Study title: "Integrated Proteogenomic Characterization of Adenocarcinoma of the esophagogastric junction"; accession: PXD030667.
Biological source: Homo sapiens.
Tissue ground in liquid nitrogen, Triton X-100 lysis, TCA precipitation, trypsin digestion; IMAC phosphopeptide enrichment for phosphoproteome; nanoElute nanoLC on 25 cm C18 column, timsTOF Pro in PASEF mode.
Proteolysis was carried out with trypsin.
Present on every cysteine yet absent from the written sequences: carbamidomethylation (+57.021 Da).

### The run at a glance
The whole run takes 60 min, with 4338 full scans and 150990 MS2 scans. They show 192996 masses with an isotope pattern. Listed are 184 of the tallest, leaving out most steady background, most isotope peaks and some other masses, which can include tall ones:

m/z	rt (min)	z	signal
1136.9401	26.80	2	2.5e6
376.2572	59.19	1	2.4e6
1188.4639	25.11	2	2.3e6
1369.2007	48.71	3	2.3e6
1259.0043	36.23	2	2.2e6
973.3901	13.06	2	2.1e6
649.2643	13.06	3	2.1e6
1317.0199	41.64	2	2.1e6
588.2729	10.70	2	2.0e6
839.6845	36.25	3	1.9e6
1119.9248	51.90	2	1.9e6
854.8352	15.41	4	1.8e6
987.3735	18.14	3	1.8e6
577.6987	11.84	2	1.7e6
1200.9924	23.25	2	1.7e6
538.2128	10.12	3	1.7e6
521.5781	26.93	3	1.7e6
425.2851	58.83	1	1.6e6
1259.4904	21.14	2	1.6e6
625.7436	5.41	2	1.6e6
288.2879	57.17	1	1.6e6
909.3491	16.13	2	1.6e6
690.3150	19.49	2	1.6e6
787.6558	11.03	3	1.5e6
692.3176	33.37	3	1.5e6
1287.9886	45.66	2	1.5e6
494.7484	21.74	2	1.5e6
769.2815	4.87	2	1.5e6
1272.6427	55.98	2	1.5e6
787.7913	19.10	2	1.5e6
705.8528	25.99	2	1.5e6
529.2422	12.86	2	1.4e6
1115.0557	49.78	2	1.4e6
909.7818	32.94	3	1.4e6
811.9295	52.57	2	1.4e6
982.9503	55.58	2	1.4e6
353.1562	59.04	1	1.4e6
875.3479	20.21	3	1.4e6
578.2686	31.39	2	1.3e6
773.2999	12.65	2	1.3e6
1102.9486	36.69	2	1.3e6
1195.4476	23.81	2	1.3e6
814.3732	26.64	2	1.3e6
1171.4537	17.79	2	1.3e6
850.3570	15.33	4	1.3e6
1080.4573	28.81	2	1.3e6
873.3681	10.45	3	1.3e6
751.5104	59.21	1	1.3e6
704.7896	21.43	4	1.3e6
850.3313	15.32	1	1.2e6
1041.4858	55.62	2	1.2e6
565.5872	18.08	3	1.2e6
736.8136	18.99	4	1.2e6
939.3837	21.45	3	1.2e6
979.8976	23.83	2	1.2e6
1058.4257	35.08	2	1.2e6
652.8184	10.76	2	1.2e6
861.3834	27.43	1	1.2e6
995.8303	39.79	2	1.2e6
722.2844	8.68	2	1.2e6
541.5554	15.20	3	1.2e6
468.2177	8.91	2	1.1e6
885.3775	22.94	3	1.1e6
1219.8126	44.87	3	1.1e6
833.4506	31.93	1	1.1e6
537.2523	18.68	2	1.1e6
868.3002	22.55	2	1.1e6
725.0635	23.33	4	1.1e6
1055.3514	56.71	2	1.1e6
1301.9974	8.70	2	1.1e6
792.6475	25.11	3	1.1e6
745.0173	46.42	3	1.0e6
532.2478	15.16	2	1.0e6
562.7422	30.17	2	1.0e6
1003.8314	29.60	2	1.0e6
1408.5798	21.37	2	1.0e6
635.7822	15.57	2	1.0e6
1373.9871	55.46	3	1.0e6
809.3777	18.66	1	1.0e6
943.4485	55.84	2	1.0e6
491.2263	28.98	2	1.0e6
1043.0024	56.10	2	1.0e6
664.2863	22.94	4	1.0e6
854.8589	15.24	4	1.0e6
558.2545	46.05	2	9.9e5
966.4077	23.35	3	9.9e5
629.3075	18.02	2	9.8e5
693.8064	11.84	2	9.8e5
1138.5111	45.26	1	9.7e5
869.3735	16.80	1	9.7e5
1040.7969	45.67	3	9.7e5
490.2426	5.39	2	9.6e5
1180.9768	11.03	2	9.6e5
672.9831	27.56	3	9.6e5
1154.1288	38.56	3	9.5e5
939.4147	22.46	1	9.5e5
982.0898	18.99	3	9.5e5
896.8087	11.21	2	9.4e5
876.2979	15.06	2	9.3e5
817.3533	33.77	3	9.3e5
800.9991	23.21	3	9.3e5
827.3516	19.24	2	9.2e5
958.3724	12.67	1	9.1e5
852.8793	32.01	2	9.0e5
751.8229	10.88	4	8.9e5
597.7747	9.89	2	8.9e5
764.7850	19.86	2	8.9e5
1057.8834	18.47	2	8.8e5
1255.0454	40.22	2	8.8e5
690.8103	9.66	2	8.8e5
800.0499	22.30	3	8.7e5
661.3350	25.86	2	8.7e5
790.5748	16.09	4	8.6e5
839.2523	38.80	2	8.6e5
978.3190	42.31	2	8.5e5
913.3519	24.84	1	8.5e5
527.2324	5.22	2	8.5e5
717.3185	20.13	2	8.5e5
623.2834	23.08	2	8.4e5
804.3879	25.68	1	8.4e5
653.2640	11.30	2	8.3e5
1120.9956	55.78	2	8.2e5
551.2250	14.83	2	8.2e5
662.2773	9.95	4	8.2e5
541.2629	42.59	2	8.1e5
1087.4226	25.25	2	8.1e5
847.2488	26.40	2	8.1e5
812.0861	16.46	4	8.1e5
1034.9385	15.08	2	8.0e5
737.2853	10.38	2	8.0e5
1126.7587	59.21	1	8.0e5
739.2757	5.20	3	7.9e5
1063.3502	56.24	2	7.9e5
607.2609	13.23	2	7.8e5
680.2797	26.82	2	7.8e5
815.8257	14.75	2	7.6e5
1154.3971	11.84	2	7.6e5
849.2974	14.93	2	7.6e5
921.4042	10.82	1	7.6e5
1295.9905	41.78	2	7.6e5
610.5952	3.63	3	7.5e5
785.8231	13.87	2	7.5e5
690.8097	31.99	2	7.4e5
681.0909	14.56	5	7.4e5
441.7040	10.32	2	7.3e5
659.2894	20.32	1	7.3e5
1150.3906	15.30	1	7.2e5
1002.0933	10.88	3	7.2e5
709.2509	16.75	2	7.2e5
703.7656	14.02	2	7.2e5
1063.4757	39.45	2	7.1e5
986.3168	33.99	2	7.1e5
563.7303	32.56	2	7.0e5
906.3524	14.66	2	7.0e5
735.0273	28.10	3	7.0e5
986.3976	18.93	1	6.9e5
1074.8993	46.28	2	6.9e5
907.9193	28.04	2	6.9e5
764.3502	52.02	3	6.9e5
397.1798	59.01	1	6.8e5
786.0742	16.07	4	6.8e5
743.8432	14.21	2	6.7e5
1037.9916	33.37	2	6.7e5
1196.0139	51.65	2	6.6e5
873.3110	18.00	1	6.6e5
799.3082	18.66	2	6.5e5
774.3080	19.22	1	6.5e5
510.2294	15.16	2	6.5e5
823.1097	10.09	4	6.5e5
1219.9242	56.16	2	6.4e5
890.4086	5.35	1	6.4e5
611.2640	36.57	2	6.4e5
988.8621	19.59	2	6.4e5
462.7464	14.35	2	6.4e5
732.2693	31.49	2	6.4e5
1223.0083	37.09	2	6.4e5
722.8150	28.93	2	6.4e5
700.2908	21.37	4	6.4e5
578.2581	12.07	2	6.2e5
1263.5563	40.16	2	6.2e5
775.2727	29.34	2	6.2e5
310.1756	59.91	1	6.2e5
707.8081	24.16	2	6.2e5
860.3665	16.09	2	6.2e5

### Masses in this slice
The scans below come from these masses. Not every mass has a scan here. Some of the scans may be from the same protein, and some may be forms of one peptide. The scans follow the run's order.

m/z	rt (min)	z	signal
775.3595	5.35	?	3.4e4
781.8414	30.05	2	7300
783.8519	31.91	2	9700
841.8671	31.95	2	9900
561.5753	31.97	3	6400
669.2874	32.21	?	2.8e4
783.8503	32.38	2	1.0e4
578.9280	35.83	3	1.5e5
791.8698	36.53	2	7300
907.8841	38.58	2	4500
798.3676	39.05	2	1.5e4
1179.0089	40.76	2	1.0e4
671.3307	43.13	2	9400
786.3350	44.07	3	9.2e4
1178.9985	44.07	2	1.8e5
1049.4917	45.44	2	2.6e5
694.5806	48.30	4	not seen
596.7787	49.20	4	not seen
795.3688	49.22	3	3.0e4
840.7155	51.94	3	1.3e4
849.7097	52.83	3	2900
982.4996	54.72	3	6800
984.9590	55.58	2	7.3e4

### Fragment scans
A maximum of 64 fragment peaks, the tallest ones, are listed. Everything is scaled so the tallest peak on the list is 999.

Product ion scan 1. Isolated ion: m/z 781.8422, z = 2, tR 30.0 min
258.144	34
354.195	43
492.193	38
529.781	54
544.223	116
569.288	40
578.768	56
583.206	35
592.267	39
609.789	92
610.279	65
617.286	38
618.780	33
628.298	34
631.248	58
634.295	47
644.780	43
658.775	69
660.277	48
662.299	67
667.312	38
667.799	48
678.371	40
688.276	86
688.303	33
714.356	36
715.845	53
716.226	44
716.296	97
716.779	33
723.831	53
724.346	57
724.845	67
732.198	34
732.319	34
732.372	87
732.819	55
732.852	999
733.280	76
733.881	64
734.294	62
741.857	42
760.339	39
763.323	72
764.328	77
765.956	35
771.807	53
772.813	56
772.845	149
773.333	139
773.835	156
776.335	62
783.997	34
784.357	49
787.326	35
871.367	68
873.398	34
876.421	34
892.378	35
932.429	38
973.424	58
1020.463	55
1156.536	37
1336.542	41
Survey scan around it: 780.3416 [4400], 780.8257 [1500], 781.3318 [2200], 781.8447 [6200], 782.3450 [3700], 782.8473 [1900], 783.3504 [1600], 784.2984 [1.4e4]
ID: RAPS(+79.97)VANVGSHCDL (0.99)
Protein: Filamin-A (FLNA, P21333)
Peak labels:
492.193 → b4
529.781 → b11-H3PO4^2
544.223 → y4
578.768 → b11^2
609.789 → b12-H3PO4^2
631.248 → y5
658.775 → b12^2
662.299 → b6
667.312 → b13-H3PO4^2
678.371 → b7-H3PO4
688.276 → y6
716.296 → b13^2
732.852 → precursor-H3PO4^2
772.845 → precursor-H2O^2
773.333 → precursor-NH3^2
773.835 → precursor-NH3^2 isotope
776.335 → b7
787.326 → y7
932.429 → b9
1156.536 → b11

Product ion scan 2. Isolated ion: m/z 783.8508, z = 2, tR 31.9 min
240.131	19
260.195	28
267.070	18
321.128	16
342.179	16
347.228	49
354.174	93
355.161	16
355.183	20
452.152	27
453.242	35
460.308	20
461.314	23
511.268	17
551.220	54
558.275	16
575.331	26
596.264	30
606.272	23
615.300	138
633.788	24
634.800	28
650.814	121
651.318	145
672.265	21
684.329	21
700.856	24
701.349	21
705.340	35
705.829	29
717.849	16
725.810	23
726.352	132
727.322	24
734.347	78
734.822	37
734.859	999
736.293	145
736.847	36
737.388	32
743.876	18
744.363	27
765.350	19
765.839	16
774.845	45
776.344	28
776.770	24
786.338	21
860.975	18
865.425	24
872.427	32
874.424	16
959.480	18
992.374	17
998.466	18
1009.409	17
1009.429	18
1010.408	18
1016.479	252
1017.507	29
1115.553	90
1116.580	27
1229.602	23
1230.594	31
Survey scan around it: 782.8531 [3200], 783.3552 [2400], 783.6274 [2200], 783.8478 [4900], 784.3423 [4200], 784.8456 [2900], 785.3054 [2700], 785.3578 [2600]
ID: S(+79.97)VANVGSHCDLSLK (0.99)
Protein: Filamin-A (FLNA, P21333)
Peak labels:
240.131 → b3-H3PO4
260.195 → y2
267.070 → b2
342.179 → ANVG internal
347.228 → y3
354.174 → b4-H3PO4
452.152 → b4
453.242 → b5-H3PO4
460.308 → y4
551.220 → b5
558.275 → y10^2
575.331 → y5
615.300 → y11^2
650.814 → y12^2
651.318 → y12^2 isotope
734.347 → b8-H3PO4
734.859 → precursor-H3PO4^2
774.845 → precursor-H2O^2
872.427 → y7
959.480 → y8
992.374 → b9
998.466 → y9-H2O
1009.409 → b10-H3PO4
1010.408 → b10-H3PO4 isotope
1016.479 → y9
1115.553 → y10
1229.602 → y11

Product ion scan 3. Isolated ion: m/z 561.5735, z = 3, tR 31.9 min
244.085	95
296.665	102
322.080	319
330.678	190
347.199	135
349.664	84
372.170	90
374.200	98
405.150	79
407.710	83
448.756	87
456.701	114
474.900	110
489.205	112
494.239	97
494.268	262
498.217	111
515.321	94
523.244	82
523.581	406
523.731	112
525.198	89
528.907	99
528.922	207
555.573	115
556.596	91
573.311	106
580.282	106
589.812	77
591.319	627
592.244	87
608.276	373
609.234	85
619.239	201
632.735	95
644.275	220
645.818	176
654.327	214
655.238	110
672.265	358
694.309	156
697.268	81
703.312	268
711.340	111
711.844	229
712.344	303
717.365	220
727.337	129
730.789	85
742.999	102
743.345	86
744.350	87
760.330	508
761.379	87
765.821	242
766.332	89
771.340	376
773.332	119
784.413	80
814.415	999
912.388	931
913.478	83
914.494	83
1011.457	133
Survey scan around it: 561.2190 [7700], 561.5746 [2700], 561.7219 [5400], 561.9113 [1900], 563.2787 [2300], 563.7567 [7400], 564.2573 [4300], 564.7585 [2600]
ID: YNEQHVPGS(+79.97)PFTAR (0.99)
Protein: Filamin-A (FLNA, P21333)
Peak labels:
330.678 → y6-H3PO4^2
347.199 → y3
407.710 → y8-H3PO4^2
456.701 → y8^2
494.268 → y4
528.922 → precursor-H3PO4^3
555.573 → precursor-H2O^3
573.311 → y5-H2O
591.319 → y5
644.275 → a5
654.327 → y12-H3PO4^2
655.238 → b5-NH3
672.265 → b5
694.309 → y12-H2O^2
703.312 → y12^2
711.340 → y13-H3PO4^2
717.365 → y7-H3PO4
743.345 → a6
760.330 → y13^2
771.340 → b6
814.415 → y8-H3PO4
912.388 → y8
913.478 → y9-H3PO4
1011.457 → y9

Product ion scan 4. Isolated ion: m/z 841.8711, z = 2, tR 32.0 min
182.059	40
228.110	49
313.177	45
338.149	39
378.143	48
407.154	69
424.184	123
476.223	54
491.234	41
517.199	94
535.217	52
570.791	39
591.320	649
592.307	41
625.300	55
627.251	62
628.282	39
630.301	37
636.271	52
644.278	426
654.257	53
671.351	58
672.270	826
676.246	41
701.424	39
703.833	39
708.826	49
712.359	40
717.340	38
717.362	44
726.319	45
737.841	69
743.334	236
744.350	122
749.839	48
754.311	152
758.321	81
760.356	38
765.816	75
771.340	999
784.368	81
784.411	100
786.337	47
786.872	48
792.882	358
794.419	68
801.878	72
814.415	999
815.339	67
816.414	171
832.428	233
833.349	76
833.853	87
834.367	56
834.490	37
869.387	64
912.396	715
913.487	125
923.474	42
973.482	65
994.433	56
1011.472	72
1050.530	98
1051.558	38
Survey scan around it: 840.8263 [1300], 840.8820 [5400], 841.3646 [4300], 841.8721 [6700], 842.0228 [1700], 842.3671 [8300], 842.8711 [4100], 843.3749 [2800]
Same neutral mass as scan 3, at another charge and at about the same time. Shared peaks include that scan's b5, b6, y5, y8 and y9.
ID: YNEQHVPGS(+79.97)PFTAR (0.99)
Protein: Filamin-A (FLNA, P21333)
Peak labels:
407.154 → b3
517.199 → b4-H2O
535.217 → b4
591.320 → y5
644.278 → a5
654.257 → b5-H2O
672.270 → b5
717.362 → y7-H3PO4
754.311 → b6-NH3
758.321 → y6
771.340 → b6
792.882 → precursor-H3PO4^2
814.415 → y8-H3PO4
815.339 → y7
833.349 → precursor-NH3^2
833.853 → precursor-NH3^2 isotope
912.396 → y8
913.487 → y9-H3PO4
994.433 → b9-H3PO4
1011.472 → y9
1050.530 → y10-H3PO4

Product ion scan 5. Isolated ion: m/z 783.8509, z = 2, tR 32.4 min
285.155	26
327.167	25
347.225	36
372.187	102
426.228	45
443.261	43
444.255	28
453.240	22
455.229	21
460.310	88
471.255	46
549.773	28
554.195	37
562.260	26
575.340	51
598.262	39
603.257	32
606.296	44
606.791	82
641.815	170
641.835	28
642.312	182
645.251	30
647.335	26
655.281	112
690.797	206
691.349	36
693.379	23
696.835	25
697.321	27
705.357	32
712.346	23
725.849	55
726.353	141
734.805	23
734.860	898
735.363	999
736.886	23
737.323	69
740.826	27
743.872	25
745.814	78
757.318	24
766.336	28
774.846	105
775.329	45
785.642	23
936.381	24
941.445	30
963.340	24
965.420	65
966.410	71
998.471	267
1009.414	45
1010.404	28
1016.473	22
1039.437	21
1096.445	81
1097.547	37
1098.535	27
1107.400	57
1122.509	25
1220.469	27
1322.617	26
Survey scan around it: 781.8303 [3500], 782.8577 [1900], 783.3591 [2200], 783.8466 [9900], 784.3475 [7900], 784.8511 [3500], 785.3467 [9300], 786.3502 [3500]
The same precursor as scan 2 and at about the same time. A modification may sit on another residue here, which would move the fragments between the two sites. The peaks in common include scan 2's y3, y4 and y5.
ID: SVANVGS(+79.97)HCDLSLK (0.99)
Protein: Filamin-A (FLNA, P21333)
Peak labels:
285.155 → VAN internal
347.225 → y3
372.187 → b4
443.261 → a5
453.240 → b5-H2O
460.310 → y4
471.255 → b5
554.195 → b10^2
575.340 → y5
598.262 → y10^2
606.296 → y11-H3PO4^2
641.815 → y12-H3PO4^2
642.312 → y12-H3PO4^2 isotope
645.251 → b12-H2O^2
655.281 → y11^2
690.797 → y12^2
691.349 → y13-H3PO4^2
734.860 → precursor-H3PO4^2
735.363 → y6
774.846 → precursor-H2O^2
775.329 → precursor-NH3^2
941.445 → y8-H3PO4
998.471 → y9-H3PO4
1009.414 → b10-H3PO4
1039.437 → y8
1096.445 → y9
1097.547 → y10-H3PO4
1107.400 → b10
1122.509 → b11-H3PO4
1220.469 → b11
1322.617 → b13-H3PO4

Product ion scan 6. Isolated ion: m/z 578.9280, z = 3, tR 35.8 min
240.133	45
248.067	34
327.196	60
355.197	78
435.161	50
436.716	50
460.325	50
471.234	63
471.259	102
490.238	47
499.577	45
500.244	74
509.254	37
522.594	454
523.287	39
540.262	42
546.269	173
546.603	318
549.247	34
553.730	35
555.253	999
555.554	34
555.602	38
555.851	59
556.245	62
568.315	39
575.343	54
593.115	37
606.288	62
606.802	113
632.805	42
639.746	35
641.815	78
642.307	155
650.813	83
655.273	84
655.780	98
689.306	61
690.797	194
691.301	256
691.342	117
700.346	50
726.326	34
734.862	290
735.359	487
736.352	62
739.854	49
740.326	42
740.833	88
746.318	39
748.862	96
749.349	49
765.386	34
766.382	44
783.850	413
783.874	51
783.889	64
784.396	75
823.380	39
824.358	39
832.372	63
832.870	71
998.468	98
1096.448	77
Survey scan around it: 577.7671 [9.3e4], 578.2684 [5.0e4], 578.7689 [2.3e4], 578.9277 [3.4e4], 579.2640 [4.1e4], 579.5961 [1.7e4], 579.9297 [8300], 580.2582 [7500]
Compared with scan 5, this peptide measures about 168.07 Da heavier. The peaks in common include that scan's y5, y6, y9, y11^2 and y12^2.
ID: APSVANVGS(+79.97)HCDLSLK (0.98)
Protein: Filamin-A (FLNA, P21333)
Peak labels:
355.197 → b4
436.716 → y7^2
471.234 → y8-H3PO4^2
546.269 → precursor-H3PO4^3
546.603 → precursor-H3PO4^3 isotope
555.253 → y15^3
575.343 → y5
606.288 → y11-H3PO4^2
641.815 → y12-H3PO4^2
655.273 → y11^2
655.780 → y11^2 isotope
689.306 → b14-H3PO4^2
690.797 → y12^2
691.301 → y12^2 isotope
691.342 → y13-H3PO4^2
734.862 → y14-H3PO4^2
735.359 → y6
740.326 → y13^2
765.386 → b9-H3PO4
783.850 → y14^2
823.380 → y15-H2O^2
832.372 → y15^2
832.870 → y15^2 isotope
998.468 → y9-H3PO4
1096.448 → y9

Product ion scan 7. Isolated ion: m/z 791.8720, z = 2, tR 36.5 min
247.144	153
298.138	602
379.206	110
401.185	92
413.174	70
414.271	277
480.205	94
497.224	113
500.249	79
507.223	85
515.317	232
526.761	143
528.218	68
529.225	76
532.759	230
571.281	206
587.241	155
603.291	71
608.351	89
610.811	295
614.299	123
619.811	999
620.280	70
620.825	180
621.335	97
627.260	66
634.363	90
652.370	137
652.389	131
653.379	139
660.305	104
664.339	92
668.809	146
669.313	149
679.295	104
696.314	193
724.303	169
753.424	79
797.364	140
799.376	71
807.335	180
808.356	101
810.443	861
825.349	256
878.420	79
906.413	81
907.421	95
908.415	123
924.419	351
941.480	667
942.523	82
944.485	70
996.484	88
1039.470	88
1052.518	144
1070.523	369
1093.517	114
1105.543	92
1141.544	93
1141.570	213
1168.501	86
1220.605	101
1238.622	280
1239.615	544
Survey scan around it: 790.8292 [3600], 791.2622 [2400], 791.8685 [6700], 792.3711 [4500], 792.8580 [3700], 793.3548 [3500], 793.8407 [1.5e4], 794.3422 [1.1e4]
ID: FVPAEMGTHTVS(+79.97)VK (0.80); FVPAEMGTHT(+79.97)VSVK (0.15)
Protein: Filamin-A (FLNA, P21333)
Peak labels (first sequence):
247.144 → b2
298.138 → PAE internal
413.174 → y3
414.271 → y4-H3PO4
515.317 → y5-H3PO4
571.281 → y11-H3PO4^2
619.811 → y12-H3PO4^2
620.280 → y11^2
652.370 → y6-H3PO4
668.809 → y12^2
669.313 → y12^2 isotope
753.424 → y7-H3PO4
810.443 → y8-H3PO4
908.415 → y8
941.480 → y9-H3PO4
1039.470 → y9
1070.523 → y10-H3PO4
1141.570 → y11-H3PO4
1168.501 → y10
1238.622 → y12-H3PO4

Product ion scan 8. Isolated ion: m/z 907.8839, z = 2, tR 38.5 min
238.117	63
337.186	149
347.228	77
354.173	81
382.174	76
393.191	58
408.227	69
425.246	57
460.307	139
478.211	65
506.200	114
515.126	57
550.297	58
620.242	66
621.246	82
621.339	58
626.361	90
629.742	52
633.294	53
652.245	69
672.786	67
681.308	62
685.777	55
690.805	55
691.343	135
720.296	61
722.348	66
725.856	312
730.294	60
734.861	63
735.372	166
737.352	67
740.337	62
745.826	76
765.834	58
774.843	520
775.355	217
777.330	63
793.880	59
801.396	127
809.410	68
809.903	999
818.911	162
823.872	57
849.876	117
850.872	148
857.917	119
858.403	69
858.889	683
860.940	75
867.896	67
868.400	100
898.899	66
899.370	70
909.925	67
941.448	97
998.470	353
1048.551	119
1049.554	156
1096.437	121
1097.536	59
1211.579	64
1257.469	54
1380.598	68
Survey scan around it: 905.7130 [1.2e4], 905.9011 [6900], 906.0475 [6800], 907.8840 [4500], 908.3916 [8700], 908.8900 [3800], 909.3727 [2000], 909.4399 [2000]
Against scan 6, this peptide measures about 79.99 Da heavier. The peaks in common include that scan's y6, y9, y12^2 and y13^2.
ID: APS(+79.97)VANVGS(+79.97)HCDLSLK (0.99)
Protein: Filamin-A (FLNA, P21333)
Peak labels:
238.117 → b3-H3PO4
337.186 → b4-H3PO4
347.228 → y3
408.227 → b5-H3PO4
460.307 → y4
506.200 → b5
620.242 → b6
621.339 → b7-H3PO4
685.777 → b13-H3PO4^2
690.805 → y12^2
691.343 → y13-H3PO4^2
735.372 → y6
740.337 → y13^2
774.843 → y14-H3PO4^2
858.889 → precursor-H3PO4^2
899.370 → precursor-NH3^2
941.448 → y8-H3PO4
998.470 → y9-H3PO4
1096.437 → y9
1097.536 → y10-H3PO4
1211.579 → y11-H3PO4
1257.469 → b12-H3PO4
1380.598 → y12

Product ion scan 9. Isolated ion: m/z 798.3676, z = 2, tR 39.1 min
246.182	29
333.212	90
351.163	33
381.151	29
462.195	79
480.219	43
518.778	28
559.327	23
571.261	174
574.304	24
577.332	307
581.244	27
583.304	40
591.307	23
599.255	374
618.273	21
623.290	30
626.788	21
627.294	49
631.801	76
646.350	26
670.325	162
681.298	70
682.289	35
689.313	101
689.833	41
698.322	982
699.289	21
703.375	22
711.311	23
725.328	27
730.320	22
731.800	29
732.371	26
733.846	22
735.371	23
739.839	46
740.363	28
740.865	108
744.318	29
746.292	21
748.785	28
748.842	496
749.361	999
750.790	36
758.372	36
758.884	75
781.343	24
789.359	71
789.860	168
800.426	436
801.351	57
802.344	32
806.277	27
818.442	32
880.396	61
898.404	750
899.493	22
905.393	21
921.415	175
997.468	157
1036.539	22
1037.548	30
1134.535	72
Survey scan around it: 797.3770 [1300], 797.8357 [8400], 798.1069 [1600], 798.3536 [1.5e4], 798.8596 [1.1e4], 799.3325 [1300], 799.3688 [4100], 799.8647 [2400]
ID: FADQHVPGS(+79.97)PFSVK (0.99)
Protein: Filamin-A (FLNA, P21333)
Peak labels:
246.182 → y2
333.212 → y3
381.151 → DQH internal
462.195 → b4
480.219 → DQHV internal
518.778 → y10-H3PO4^2
559.327 → y5-H2O
571.261 → a5
577.332 → y5
581.244 → b5-H2O
599.255 → b5
623.290 → y11-NH3^2
626.788 → b12-H3PO4^2
631.801 → y11^2
646.350 → y6-H3PO4
670.325 → a6
681.298 → b6-NH3
689.313 → y12^2
698.322 → b6
703.375 → y7-H3PO4
744.318 → y6
789.359 → precursor-H2O^2
789.860 → precursor-NH3^2
800.426 → y8-H3PO4
801.351 → y7
880.396 → y8-H2O
898.404 → y8
899.493 → y9-H3PO4
921.415 → b9-H3PO4
997.468 → y9
1036.539 → y10-H3PO4
1134.535 → y10

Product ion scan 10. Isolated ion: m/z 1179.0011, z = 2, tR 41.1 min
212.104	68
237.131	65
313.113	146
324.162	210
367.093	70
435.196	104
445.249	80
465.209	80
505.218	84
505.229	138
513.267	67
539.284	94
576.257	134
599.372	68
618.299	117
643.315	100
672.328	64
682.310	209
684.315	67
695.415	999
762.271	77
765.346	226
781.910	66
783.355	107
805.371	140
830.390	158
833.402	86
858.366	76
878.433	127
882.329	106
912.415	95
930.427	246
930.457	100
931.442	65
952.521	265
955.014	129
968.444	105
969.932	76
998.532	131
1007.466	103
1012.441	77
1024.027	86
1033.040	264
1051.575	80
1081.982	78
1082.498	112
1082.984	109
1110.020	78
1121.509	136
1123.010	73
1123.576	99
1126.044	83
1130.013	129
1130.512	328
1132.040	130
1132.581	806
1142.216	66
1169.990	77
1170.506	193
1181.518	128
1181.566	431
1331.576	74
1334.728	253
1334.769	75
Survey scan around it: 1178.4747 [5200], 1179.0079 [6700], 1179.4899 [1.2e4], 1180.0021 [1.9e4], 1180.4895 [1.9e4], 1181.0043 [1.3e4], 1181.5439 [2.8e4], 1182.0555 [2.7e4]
ID: VHSPSGALEECYVT(+79.97)EIDQDK (0.70); VHSPSGALEECY(+79.97)VTEIDQDK (0.20)
Protein: Filamin-A (FLNA, P21333)
Peak labels (first sequence):
237.131 → b2
324.162 → b3
505.218 → y4
618.299 → y5
830.390 → y7-H3PO4
878.433 → b9
1007.466 → b10
1130.013 → precursor-H3PO4^2
1130.512 → precursor-H3PO4^2 isotope
1169.990 → precursor-H2O^2

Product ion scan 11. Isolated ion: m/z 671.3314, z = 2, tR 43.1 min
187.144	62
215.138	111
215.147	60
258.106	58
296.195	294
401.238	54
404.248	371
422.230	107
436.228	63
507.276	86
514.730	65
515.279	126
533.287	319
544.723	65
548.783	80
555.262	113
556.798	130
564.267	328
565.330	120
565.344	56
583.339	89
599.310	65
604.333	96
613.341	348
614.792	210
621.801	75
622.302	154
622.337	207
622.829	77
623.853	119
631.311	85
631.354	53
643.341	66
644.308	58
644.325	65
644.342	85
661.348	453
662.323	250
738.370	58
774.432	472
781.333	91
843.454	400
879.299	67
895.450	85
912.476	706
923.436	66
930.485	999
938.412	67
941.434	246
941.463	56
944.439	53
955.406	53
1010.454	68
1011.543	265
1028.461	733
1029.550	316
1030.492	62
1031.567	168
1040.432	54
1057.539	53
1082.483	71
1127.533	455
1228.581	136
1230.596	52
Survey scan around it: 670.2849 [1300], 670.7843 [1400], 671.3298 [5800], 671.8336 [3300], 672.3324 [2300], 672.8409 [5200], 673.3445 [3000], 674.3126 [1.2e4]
ID: LTVSS(+79.97)LQESGLK (0.99)
Protein: Filamin-A (FLNA, P21333)
Peak labels:
187.144 → a2
215.138 → b2
258.106 → QE internal
296.195 → b3-H2O
401.238 → b4
404.248 → y4
422.230 → y8-H3PO4^2
514.730 → y9^2
515.279 → y5-H2O
533.287 → y5
555.262 → y10-H2O^2
564.267 → y10^2
583.339 → b6-H3PO4
614.792 → y11^2
643.341 → y6-H2O
644.325 → y6-NH3
661.348 → y6
662.323 → precursor-H2O^2
774.432 → y7
843.454 → y8-H3PO4
930.485 → y9-H3PO4
938.412 → b8
941.434 → y8
1010.454 → y9-H2O
1028.461 → y9
1029.550 → y10-H3PO4
1127.533 → y10
1228.581 → y11

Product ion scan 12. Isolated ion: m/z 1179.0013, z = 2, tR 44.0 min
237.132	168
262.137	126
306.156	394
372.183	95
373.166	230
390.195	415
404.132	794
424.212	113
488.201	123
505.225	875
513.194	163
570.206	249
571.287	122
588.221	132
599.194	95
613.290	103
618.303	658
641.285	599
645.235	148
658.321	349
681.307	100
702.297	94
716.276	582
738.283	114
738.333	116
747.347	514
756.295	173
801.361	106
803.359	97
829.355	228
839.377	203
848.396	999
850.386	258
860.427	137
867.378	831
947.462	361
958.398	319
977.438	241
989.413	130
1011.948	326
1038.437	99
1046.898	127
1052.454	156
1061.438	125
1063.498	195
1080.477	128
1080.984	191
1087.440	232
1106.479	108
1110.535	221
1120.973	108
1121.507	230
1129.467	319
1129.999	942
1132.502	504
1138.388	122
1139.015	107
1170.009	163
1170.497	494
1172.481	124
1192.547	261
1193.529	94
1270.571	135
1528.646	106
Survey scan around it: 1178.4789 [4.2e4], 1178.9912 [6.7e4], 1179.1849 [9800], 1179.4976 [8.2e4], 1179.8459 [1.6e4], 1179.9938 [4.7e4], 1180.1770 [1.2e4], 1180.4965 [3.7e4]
ID: VHS(+79.97)PSGALEECYVTEIDQDK (0.99)
Protein: Filamin-A (FLNA, P21333)
Peak labels:
237.132 → b2
262.137 → y2
306.156 → b3-H3PO4
372.183 → y3-H2O
373.166 → y3-NH3
390.195 → y3
404.132 → b3
488.201 → y4-NH3
505.225 → y4
570.206 → b5-H2O
588.221 → b5
618.303 → y5
645.235 → b6
716.276 → b7
747.347 → y6
801.361 → a8
829.355 → b8
848.396 → y7
860.427 → b9-H3PO4
947.462 → y8
958.398 → b9
977.438 → y17^2
1011.948 → y18-H3PO4^2
1080.477 → y19-H3PO4^2
1080.984 → y19-H3PO4^2 isotope
1087.440 → b10
1110.535 → y9
1129.467 → y19^2
1129.999 → precursor-H3PO4^2
1170.009 → precursor-H2O^2
1170.497 → precursor-NH3^2
1270.571 → y10
1528.646 → y12

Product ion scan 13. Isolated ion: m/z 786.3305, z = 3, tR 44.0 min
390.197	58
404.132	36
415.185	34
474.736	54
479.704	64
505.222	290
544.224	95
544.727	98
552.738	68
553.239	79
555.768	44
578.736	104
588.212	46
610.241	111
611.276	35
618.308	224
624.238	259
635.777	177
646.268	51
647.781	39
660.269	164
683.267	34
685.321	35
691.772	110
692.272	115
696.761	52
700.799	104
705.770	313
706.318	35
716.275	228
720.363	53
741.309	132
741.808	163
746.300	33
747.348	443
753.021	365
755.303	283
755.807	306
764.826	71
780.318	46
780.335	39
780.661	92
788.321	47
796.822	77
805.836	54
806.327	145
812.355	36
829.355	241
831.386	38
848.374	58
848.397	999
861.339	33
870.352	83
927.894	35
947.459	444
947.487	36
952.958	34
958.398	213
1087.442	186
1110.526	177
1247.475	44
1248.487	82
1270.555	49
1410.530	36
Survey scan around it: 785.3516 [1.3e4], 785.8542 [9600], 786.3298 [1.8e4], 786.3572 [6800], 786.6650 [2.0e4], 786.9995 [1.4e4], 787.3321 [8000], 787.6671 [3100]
Same neutral mass as scan 12, at another charge and at about the same time. Shared peaks include that scan's y3, y4, y5, y6, y7, y8, y9 and y10.
ID: VHS(+79.97)PSGALEECYVTEIDQDK (0.95)
Protein: Filamin-A (FLNA, P21333)
Peak labels:
390.197 → y3
404.132 → b3
415.185 → b8^2
479.704 → b9^2
505.222 → y4
544.224 → b10^2
544.727 → b10^2 isotope
555.768 → y9^2
588.212 → b5
618.308 → y5
624.238 → b11^2
635.777 → y10^2
696.761 → b12-H2O^2
705.770 → b12^2
706.318 → b13-H3PO4^2
716.275 → b7
746.300 → b13-H2O^2
747.348 → y6
755.303 → b13^2
755.807 → b13^2 isotope
764.826 → y12^2
780.335 → precursor-H2O^3
780.661 → precursor-NH3^3
796.822 → b14-H2O^2
805.836 → b14^2
812.355 → y13-H2O^2
829.355 → b8
848.374 → y14-NH3^2
848.397 → y7
861.339 → b15-H2O^2
870.352 → b15^2
947.459 → y8
958.398 → b9
1087.442 → b10
1110.526 → y9
1247.475 → b11
1270.555 → y10
1410.530 → b12

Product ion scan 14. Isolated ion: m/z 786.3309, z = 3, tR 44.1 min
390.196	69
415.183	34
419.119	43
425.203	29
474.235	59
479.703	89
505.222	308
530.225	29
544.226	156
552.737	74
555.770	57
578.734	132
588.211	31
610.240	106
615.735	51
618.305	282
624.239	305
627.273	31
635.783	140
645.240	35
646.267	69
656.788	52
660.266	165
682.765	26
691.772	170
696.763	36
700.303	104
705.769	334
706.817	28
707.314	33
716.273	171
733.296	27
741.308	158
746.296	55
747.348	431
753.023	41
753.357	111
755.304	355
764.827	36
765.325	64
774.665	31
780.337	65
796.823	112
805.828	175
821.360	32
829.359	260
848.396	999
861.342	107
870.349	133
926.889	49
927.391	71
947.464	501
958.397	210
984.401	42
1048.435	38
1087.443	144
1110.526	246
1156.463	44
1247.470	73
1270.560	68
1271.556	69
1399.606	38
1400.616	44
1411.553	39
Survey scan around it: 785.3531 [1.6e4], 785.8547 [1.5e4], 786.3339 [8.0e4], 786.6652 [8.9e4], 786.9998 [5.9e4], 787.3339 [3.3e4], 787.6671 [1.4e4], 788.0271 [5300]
Same precursor as scan 13 and at about the same time. The peaks in common include scan 13's y6, y7, y8, y9, y9^2, y10, y10^2 and y12^2.
ID: VHS(+79.97)PSGALEECYVTEIDQDK (0.85); VHSPS(+79.97)GALEECYVTEIDQDK (0.10)
Protein: Filamin-A (FLNA, P21333)
Peak labels (first sequence):
390.196 → y3
415.183 → b8^2
419.119 → EEC internal
474.235 → y8^2
479.703 → b9^2
505.222 → y4
544.226 → b10^2
555.770 → y9^2
588.211 → b5
618.305 → y5
624.239 → b11^2
627.273 → y10-NH3^2
635.783 → y10^2
645.240 → b6
656.788 → b12-H3PO4^2
696.763 → b12-H2O^2
700.303 → y11^2
705.769 → b12^2
716.273 → b7
746.296 → b13-H2O^2
747.348 → y6
755.304 → b13^2
764.827 → y12^2
765.325 → y12^2 isotope
780.337 → precursor-H2O^3
796.823 → b14-H2O^2
805.828 → b14^2
821.360 → y13^2
829.359 → b8
848.396 → y7
861.342 → b15-H2O^2
870.349 → b15^2
926.889 → b16^2
927.391 → b16^2 isotope
947.464 → y8
958.397 → b9
984.401 → b17^2
1048.435 → b18^2
1087.443 → b10
1110.526 → y9
1247.470 → b11
1270.560 → y10
1271.556 → y10 isotope
1399.606 → y11
1400.616 → y11 isotope

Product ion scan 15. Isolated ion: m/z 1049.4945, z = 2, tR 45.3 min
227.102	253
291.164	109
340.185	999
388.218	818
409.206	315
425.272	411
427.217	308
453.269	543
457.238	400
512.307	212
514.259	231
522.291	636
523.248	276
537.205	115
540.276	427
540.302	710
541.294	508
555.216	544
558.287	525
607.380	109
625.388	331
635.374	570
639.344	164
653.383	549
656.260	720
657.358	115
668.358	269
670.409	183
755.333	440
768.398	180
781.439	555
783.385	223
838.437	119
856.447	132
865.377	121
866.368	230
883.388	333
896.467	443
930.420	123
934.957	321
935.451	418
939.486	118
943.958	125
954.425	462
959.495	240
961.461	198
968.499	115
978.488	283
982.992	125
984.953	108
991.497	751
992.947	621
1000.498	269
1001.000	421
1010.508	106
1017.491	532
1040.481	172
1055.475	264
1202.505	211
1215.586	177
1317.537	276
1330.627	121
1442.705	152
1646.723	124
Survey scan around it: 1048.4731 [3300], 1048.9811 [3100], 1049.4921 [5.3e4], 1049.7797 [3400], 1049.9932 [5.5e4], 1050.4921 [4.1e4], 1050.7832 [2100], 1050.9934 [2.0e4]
ID: IPEISIQDM(+15.99)TAQVTS(+79.97)PSGK (0.98)
Protein: Filamin-A (FLNA, P21333)
Peak labels:
227.102 → PE internal
291.164 → y3
340.185 → b3
388.218 → y4
425.272 → a4
427.217 → PEIS internal
453.269 → b4
457.238 → y5-H3PO4
512.307 → a5
522.291 → b5-H2O
537.205 → y5-H2O
540.302 → b5
555.216 → y5
558.287 → y6-H3PO4
625.388 → a6
635.374 → b6-H2O
653.383 → b6
656.260 → y6
657.358 → y7-H3PO4
668.358 → PEISIQ internal
755.333 → y7
781.439 → b7
856.447 → y9-H3PO4
865.377 → y8-H2O
866.368 → y8-NH3
883.388 → y8
896.467 → b8
943.958 → y18-H3PO4^2
954.425 → y9
992.947 → y18^2
1000.498 → precursor-H3PO4^2
1001.000 → precursor-H3PO4^2 isotope
1017.491 → precursor-CH4SO^2
1040.481 → precursor-H2O^2
1055.475 → y10
1202.505 → y11
1215.586 → b11
1317.537 → y12
1442.705 → b13

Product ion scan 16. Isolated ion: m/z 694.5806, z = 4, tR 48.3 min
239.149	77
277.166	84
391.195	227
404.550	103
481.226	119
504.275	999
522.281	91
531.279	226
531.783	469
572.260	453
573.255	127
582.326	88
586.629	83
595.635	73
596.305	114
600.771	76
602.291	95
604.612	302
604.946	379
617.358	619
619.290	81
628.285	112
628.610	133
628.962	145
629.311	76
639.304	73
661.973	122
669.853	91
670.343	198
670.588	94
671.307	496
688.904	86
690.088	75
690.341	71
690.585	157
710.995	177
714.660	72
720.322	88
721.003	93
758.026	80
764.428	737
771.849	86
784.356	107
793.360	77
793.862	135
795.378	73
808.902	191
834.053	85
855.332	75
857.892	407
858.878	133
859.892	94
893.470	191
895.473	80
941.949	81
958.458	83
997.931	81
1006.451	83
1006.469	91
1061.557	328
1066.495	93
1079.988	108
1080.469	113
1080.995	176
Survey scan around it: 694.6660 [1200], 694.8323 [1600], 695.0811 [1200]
ID: VRVS(+79.97)GQGLHEGHTFEPAEFIIDTR (0.85); VRVSGQGLHEGHT(+79.97)FEPAEFIIDTR (0.10)
Protein: Filamin-A (FLNA, P21333)
Peak labels (first sequence):
239.149 → b2-NH3
391.195 → y3
504.275 → y4
522.281 → y9-H2O^2
531.279 → y9^2
572.260 → b10^2
600.771 → b11^2
604.612 → b16^3
604.946 → b16^3 isotope
617.358 → y5
628.285 → b17^3
671.307 → b18^3
690.088 → precursor-H2O^4
690.341 → y18^3
720.322 → b19^3
758.026 → b20^3
764.428 → y6
784.356 → b14-H2O^2
793.360 → b14^2
793.862 → b14^2 isotope
808.902 → b15-H3PO4^2
834.053 → b22^3
857.892 → b15^2
893.470 → y7
941.949 → b17^2
997.931 → b18-NH3^2
1006.451 → b18^2
1061.557 → y9
1079.988 → b19^2

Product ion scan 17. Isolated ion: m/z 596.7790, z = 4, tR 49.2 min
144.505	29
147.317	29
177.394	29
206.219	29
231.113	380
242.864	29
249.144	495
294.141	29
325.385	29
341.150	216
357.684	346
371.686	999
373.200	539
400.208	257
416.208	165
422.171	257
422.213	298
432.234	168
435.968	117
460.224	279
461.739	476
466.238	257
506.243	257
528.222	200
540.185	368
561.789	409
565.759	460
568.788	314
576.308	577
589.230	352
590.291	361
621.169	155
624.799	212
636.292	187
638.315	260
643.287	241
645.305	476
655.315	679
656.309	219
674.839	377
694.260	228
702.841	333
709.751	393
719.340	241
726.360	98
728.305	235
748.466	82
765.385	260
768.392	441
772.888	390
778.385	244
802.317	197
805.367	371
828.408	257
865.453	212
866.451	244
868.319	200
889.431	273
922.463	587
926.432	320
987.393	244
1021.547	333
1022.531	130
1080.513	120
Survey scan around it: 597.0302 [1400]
ID: GQHVPGS(+79.97)PFQFTVGPLGEGGAHK (0.90)
Protein: Filamin-A (FLNA, P21333) (or a close relative)
Peak labels:
371.686 → b8-H3PO4^2
422.213 → b4
461.739 → y10^2
540.185 → S(+79.97)PFQ internal
561.789 → y12^2
645.305 → b7-H3PO4
655.315 → y7
694.260 → PGS(+79.97)PFQ internal
768.392 → y8
772.888 → y15^2
865.453 → y9
889.431 → b9-H3PO4
922.463 → y10
987.393 → b9
1021.547 → y11

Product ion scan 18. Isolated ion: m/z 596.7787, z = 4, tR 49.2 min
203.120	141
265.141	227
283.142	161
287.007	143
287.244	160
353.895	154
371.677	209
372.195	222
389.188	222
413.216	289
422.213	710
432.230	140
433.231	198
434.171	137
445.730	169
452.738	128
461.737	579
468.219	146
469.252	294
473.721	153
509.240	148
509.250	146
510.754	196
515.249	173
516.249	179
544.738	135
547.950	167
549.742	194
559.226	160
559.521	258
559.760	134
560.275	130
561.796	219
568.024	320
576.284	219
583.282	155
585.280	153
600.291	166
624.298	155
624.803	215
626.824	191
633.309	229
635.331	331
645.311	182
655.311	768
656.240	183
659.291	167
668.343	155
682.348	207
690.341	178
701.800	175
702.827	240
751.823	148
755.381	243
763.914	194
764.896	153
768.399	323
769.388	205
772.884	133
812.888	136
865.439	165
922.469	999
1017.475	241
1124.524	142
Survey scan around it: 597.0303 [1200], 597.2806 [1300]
The same precursor as scan 17 and at about the same time. The peaks in common include scan 17's b4, y7, y8, y9, y10, y10^2, y12^2 and y15^2.
ID: GQHVPGS(+79.97)PFQFTVGPLGEGGAHK (0.99)
Protein: Filamin-A (FLNA, P21333) (or a close relative)
Peak labels:
422.213 → b4
433.231 → y9^2
452.738 → y10-H2O^2
461.737 → y10^2
469.252 → y5
509.250 → b10-H3PO4^2
516.249 → y20^4
547.950 → y16^3
561.796 → y12^2
576.284 → b6
626.824 → y13-NH3^2
633.309 → b12-H3PO4^2
635.331 → y13^2
645.311 → b7-H3PO4
655.311 → y7
751.823 → b14-NH3^2
768.399 → y8
772.884 → y15^2
865.439 → y9
922.469 → y10
1017.475 → b10-H3PO4

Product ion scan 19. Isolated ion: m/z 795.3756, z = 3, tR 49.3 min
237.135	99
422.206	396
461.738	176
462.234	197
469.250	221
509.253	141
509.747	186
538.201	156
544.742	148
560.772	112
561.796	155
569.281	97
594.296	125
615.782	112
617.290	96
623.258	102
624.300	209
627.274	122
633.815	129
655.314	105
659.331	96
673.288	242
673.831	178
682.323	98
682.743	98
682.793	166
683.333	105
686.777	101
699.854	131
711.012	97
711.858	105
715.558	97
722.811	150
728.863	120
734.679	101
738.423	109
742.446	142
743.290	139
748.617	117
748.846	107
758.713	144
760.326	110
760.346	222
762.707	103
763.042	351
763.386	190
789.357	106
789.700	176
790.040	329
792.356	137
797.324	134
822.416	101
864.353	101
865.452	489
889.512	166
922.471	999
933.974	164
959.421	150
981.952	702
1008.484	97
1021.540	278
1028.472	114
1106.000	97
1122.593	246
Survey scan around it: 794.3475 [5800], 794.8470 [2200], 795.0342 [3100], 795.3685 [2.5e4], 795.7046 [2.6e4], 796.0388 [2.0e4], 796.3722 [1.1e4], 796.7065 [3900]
Same neutral mass as scan 17, in a different charge state and at about the same time. Shared peaks include scan 17's b4, y7, y9, y10, y10^2, y11 and y12^2.
ID: GQHVPGS(+79.97)PFQFTVGPLGEGGAHK (0.90)
Protein: Filamin-A (FLNA, P21333) (or a close relative)
Peak labels:
237.135 → HV internal
422.206 → b4
461.738 → y10^2
469.250 → y5
509.253 → b10-H3PO4^2
561.796 → y12^2
623.258 → b11-NH3^2
655.314 → y7
673.288 → b12-H2O^2
722.811 → b13-H2O^2
743.290 → b7
760.346 → b14^2
762.707 → precursor-H3PO4^3
789.700 → precursor-NH3^3
790.040 → precursor-NH3^3 isotope
865.452 → y9
922.471 → y10
981.952 → y19^2
1021.540 → y11
1122.593 → y12

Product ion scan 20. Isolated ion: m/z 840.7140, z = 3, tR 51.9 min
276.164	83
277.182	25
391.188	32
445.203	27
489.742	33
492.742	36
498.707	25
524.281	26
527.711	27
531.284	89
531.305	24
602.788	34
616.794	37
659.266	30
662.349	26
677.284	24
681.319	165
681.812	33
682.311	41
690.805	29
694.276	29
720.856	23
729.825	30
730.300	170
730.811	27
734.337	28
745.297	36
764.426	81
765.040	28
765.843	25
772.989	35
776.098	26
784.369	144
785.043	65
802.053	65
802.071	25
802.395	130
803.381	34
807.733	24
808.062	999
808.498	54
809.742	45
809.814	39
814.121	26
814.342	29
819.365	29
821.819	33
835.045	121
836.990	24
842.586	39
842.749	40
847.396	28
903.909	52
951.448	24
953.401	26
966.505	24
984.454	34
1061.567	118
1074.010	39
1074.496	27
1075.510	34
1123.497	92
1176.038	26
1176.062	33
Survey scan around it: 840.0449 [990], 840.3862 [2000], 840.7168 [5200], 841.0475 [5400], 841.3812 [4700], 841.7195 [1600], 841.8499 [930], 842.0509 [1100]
Compared with scan 16, the neutral mass is about 255.17 Da lighter. Shared peaks include scan 16's y3, y6, y9 and y9^2. Moved by the same mass, divided by the ion's charge: that scan's b15^2 to 730.300 (b13^2 here).
ID: VS(+79.97)GQGLHEGHTFEPAEFIIDTR (0.85); VSGQGLHEGHT(+79.97)FEPAEFIIDTR (0.05)
Protein: Filamin-A (FLNA, P21333)
Peak labels (first sequence):
276.164 → y2
391.188 → y3
445.203 → FEPA internal
492.742 → b10-H3PO4^2
524.281 → b6-H3PO4
531.284 → y9^2
616.794 → b12-H3PO4^2
681.319 → b13-H3PO4^2
729.825 → b14-H3PO4^2
730.300 → b13^2
764.426 → y6
808.062 → precursor-H3PO4^3
814.342 → b15^2
835.045 → precursor-NH3^3
847.396 → b9-H3PO4
984.454 → b10-H3PO4
1061.567 → y9
1074.010 → b20-H3PO4^2

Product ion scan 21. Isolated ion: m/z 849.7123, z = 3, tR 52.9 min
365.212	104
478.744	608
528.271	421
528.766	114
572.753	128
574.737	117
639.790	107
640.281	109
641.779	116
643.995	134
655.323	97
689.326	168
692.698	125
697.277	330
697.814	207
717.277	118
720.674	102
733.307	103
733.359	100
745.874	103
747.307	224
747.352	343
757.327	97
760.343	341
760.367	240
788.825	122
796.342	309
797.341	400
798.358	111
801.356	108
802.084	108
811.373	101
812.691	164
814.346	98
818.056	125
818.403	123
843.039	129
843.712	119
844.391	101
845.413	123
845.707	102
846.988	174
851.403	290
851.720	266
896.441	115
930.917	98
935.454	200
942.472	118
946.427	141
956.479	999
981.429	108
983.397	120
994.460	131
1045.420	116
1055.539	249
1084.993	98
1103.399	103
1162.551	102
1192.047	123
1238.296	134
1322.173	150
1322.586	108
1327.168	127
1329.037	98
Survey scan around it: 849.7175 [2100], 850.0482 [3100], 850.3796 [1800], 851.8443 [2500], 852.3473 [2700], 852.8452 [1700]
ID: FNEEHIPDS(+79.97)PFVVPVASPSGDAR (0.60)
Protein: Filamin-A (FLNA, P21333), if the peptide is right
Peak labels:
478.744 → y10^2
528.271 → y11^2
689.326 → y7
697.277 → b11^2
697.814 → b12-H3PO4^2
747.352 → b13-H3PO4^2
760.367 → y8
796.342 → b13^2
843.712 → precursor-H2O^3
845.413 → b15-H3PO4^2
956.479 → y10
1055.539 → y11
1084.993 → b20-H2O^2
1192.047 → y22-NH3^2

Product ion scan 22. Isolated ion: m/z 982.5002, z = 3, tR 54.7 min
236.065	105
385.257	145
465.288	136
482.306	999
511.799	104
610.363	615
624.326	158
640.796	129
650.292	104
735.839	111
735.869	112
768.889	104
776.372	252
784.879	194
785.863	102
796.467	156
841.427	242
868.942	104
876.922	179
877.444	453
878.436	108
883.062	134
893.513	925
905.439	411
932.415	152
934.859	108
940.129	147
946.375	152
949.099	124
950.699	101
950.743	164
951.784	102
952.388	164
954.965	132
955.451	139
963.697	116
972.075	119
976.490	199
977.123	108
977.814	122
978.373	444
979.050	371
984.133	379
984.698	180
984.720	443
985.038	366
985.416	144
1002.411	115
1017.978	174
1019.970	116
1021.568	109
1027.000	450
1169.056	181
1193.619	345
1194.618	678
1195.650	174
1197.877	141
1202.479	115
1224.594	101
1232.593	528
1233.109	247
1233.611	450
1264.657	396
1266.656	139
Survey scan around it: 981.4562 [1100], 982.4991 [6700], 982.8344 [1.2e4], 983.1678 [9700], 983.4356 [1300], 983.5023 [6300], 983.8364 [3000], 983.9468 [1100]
ID: FGGEHVPNSPFQVTALAGDQPSVQPPLR (0.90)
Protein: Filamin-A (FLNA, P21333)
Peak labels:
385.257 → y3
465.288 → y4-NH3
482.306 → y4
610.363 → y5
624.326 → y12-NH3^2
640.796 → b12-NH3^2
776.372 → b15-NH3^2
784.879 → b15^2
796.467 → y7
841.427 → b16^2
876.922 → b17^2
893.513 → y8
905.439 → b18^2
976.490 → precursor-H2O^3
1017.978 → b20-H2O^2
1021.568 → y9
1027.000 → b20^2
1193.619 → y11
1232.593 → b24^2
1264.657 → y12

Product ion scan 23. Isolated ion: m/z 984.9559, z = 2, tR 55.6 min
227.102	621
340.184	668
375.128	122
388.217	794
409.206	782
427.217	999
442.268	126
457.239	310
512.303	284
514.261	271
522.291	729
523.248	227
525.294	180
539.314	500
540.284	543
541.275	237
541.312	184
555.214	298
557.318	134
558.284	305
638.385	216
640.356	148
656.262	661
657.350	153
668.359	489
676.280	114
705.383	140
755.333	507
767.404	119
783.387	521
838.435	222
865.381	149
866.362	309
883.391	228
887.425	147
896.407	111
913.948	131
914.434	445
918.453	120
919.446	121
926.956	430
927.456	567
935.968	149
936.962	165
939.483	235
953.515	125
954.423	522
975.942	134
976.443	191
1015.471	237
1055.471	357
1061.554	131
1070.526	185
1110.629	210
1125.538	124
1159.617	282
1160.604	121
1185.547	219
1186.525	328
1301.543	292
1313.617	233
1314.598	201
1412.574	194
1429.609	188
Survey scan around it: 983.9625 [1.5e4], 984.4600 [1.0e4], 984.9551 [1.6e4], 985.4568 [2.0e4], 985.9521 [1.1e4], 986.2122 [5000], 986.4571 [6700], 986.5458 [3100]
Compared with scan 15, this peptide measures about 129.08 Da lighter. Recurring here: that scan's y4, y5, y6, y7, y8, y9 and y10. Shifted by that mass: that scan's b13 to 1313.617 (b12 here).
ID: PEISIQDMTAQVTS(+79.97)PSGK (0.95)
Protein: Filamin-A (FLNA, P21333)
Peak labels:
227.102 → b2
340.184 → b3
388.217 → y4
409.206 → b4-H2O
427.217 → b4
442.268 → ISIQ internal
457.239 → y5-H3PO4
522.291 → b5-H2O
555.214 → y5
558.284 → y6-H3PO4
656.262 → y6
657.350 → y7-H3PO4
668.359 → b6
755.333 → y7
783.387 → b7
865.381 → y8-H2O
866.362 → y8-NH3
883.391 → y8
887.425 → y17-H3PO4^2
896.407 → b8-H2O
914.434 → b8
935.968 → precursor-H3PO4^2
954.423 → y9
975.942 → precursor-H2O^2
976.443 → precursor-NH3^2
1015.471 → b9
1055.471 → y10
1186.525 → y11
1301.543 → y12
1313.617 → b12
1412.574 → y13-NH3
1429.609 → y13

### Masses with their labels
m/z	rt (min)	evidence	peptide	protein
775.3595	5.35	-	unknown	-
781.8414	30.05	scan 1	RAPS(+79.97)VANVGSHCDL	FLNA
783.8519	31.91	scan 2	S(+79.97)VANVGSHCDLSLK	FLNA
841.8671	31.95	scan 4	YNEQHVPGS(+79.97)PFTAR	FLNA
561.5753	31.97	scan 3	YNEQHVPGS(+79.97)PFTAR	FLNA
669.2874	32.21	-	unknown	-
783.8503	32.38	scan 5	SVANVGS(+79.97)HCDLSLK	FLNA
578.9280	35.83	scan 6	APSVANVGS(+79.97)HCDLSLK	FLNA
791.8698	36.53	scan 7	FVPAEMGTHTVS(+79.97)VK (site uncertain)	FLNA
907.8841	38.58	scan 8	APS(+79.97)VANVGS(+79.97)HCDLSLK	FLNA
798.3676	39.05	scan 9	FADQHVPGS(+79.97)PFSVK	FLNA
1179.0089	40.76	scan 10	VHSPSGALEECYVT(+79.97)EIDQDK (site uncertain)	FLNA
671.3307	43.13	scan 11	LTVSS(+79.97)LQESGLK	FLNA
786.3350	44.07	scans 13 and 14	VHS(+79.97)PSGALEECYVTEIDQDK	FLNA
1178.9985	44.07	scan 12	VHS(+79.97)PSGALEECYVTEIDQDK	FLNA
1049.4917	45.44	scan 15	IPEISIQDM(+15.99)TAQVTS(+79.97)PSGK	FLNA
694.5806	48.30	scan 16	VRVS(+79.97)GQGLHEGHTFEPAEFIIDTR (site uncertain)	FLNA
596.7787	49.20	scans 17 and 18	GQHVPGS(+79.97)PFQFTVGPLGEGGAHK	FLNA (or a close relative)
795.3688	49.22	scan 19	GQHVPGS(+79.97)PFQFTVGPLGEGGAHK	FLNA (or a close relative)
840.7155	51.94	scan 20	VS(+79.97)GQGLHEGHTFEPAEFIIDTR (site uncertain)	FLNA
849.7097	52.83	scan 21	FNEEHIPDS(+79.97)PFVVPVASPSGDAR (uncertain)	FLNA, if the peptide is right
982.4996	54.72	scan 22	FGGEHVPNSPFQVTALAGDQPSVQPPLR	FLNA
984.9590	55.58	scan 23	PEISIQDMTAQVTS(+79.97)PSGK	FLNA

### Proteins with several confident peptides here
- Scans 1, 2, 3, 4, 5, 6, 7, 8, 9, 10, 11, 12, 13, 14, 15, 16, 17, 18, 19, 20, 22 and 23: 14 peptides of Filamin-A (FLNA, P21333). These scans cover residues 1726-1753, 1938-1951, 2050-2073, 2120-2133, 2149-2184, 2202-2215, 2218-2240, 2335-2346 and 2368-2387 of its 2647 residues. 1 of the peptides could also come from a close relative. Scan 21 may belong here too.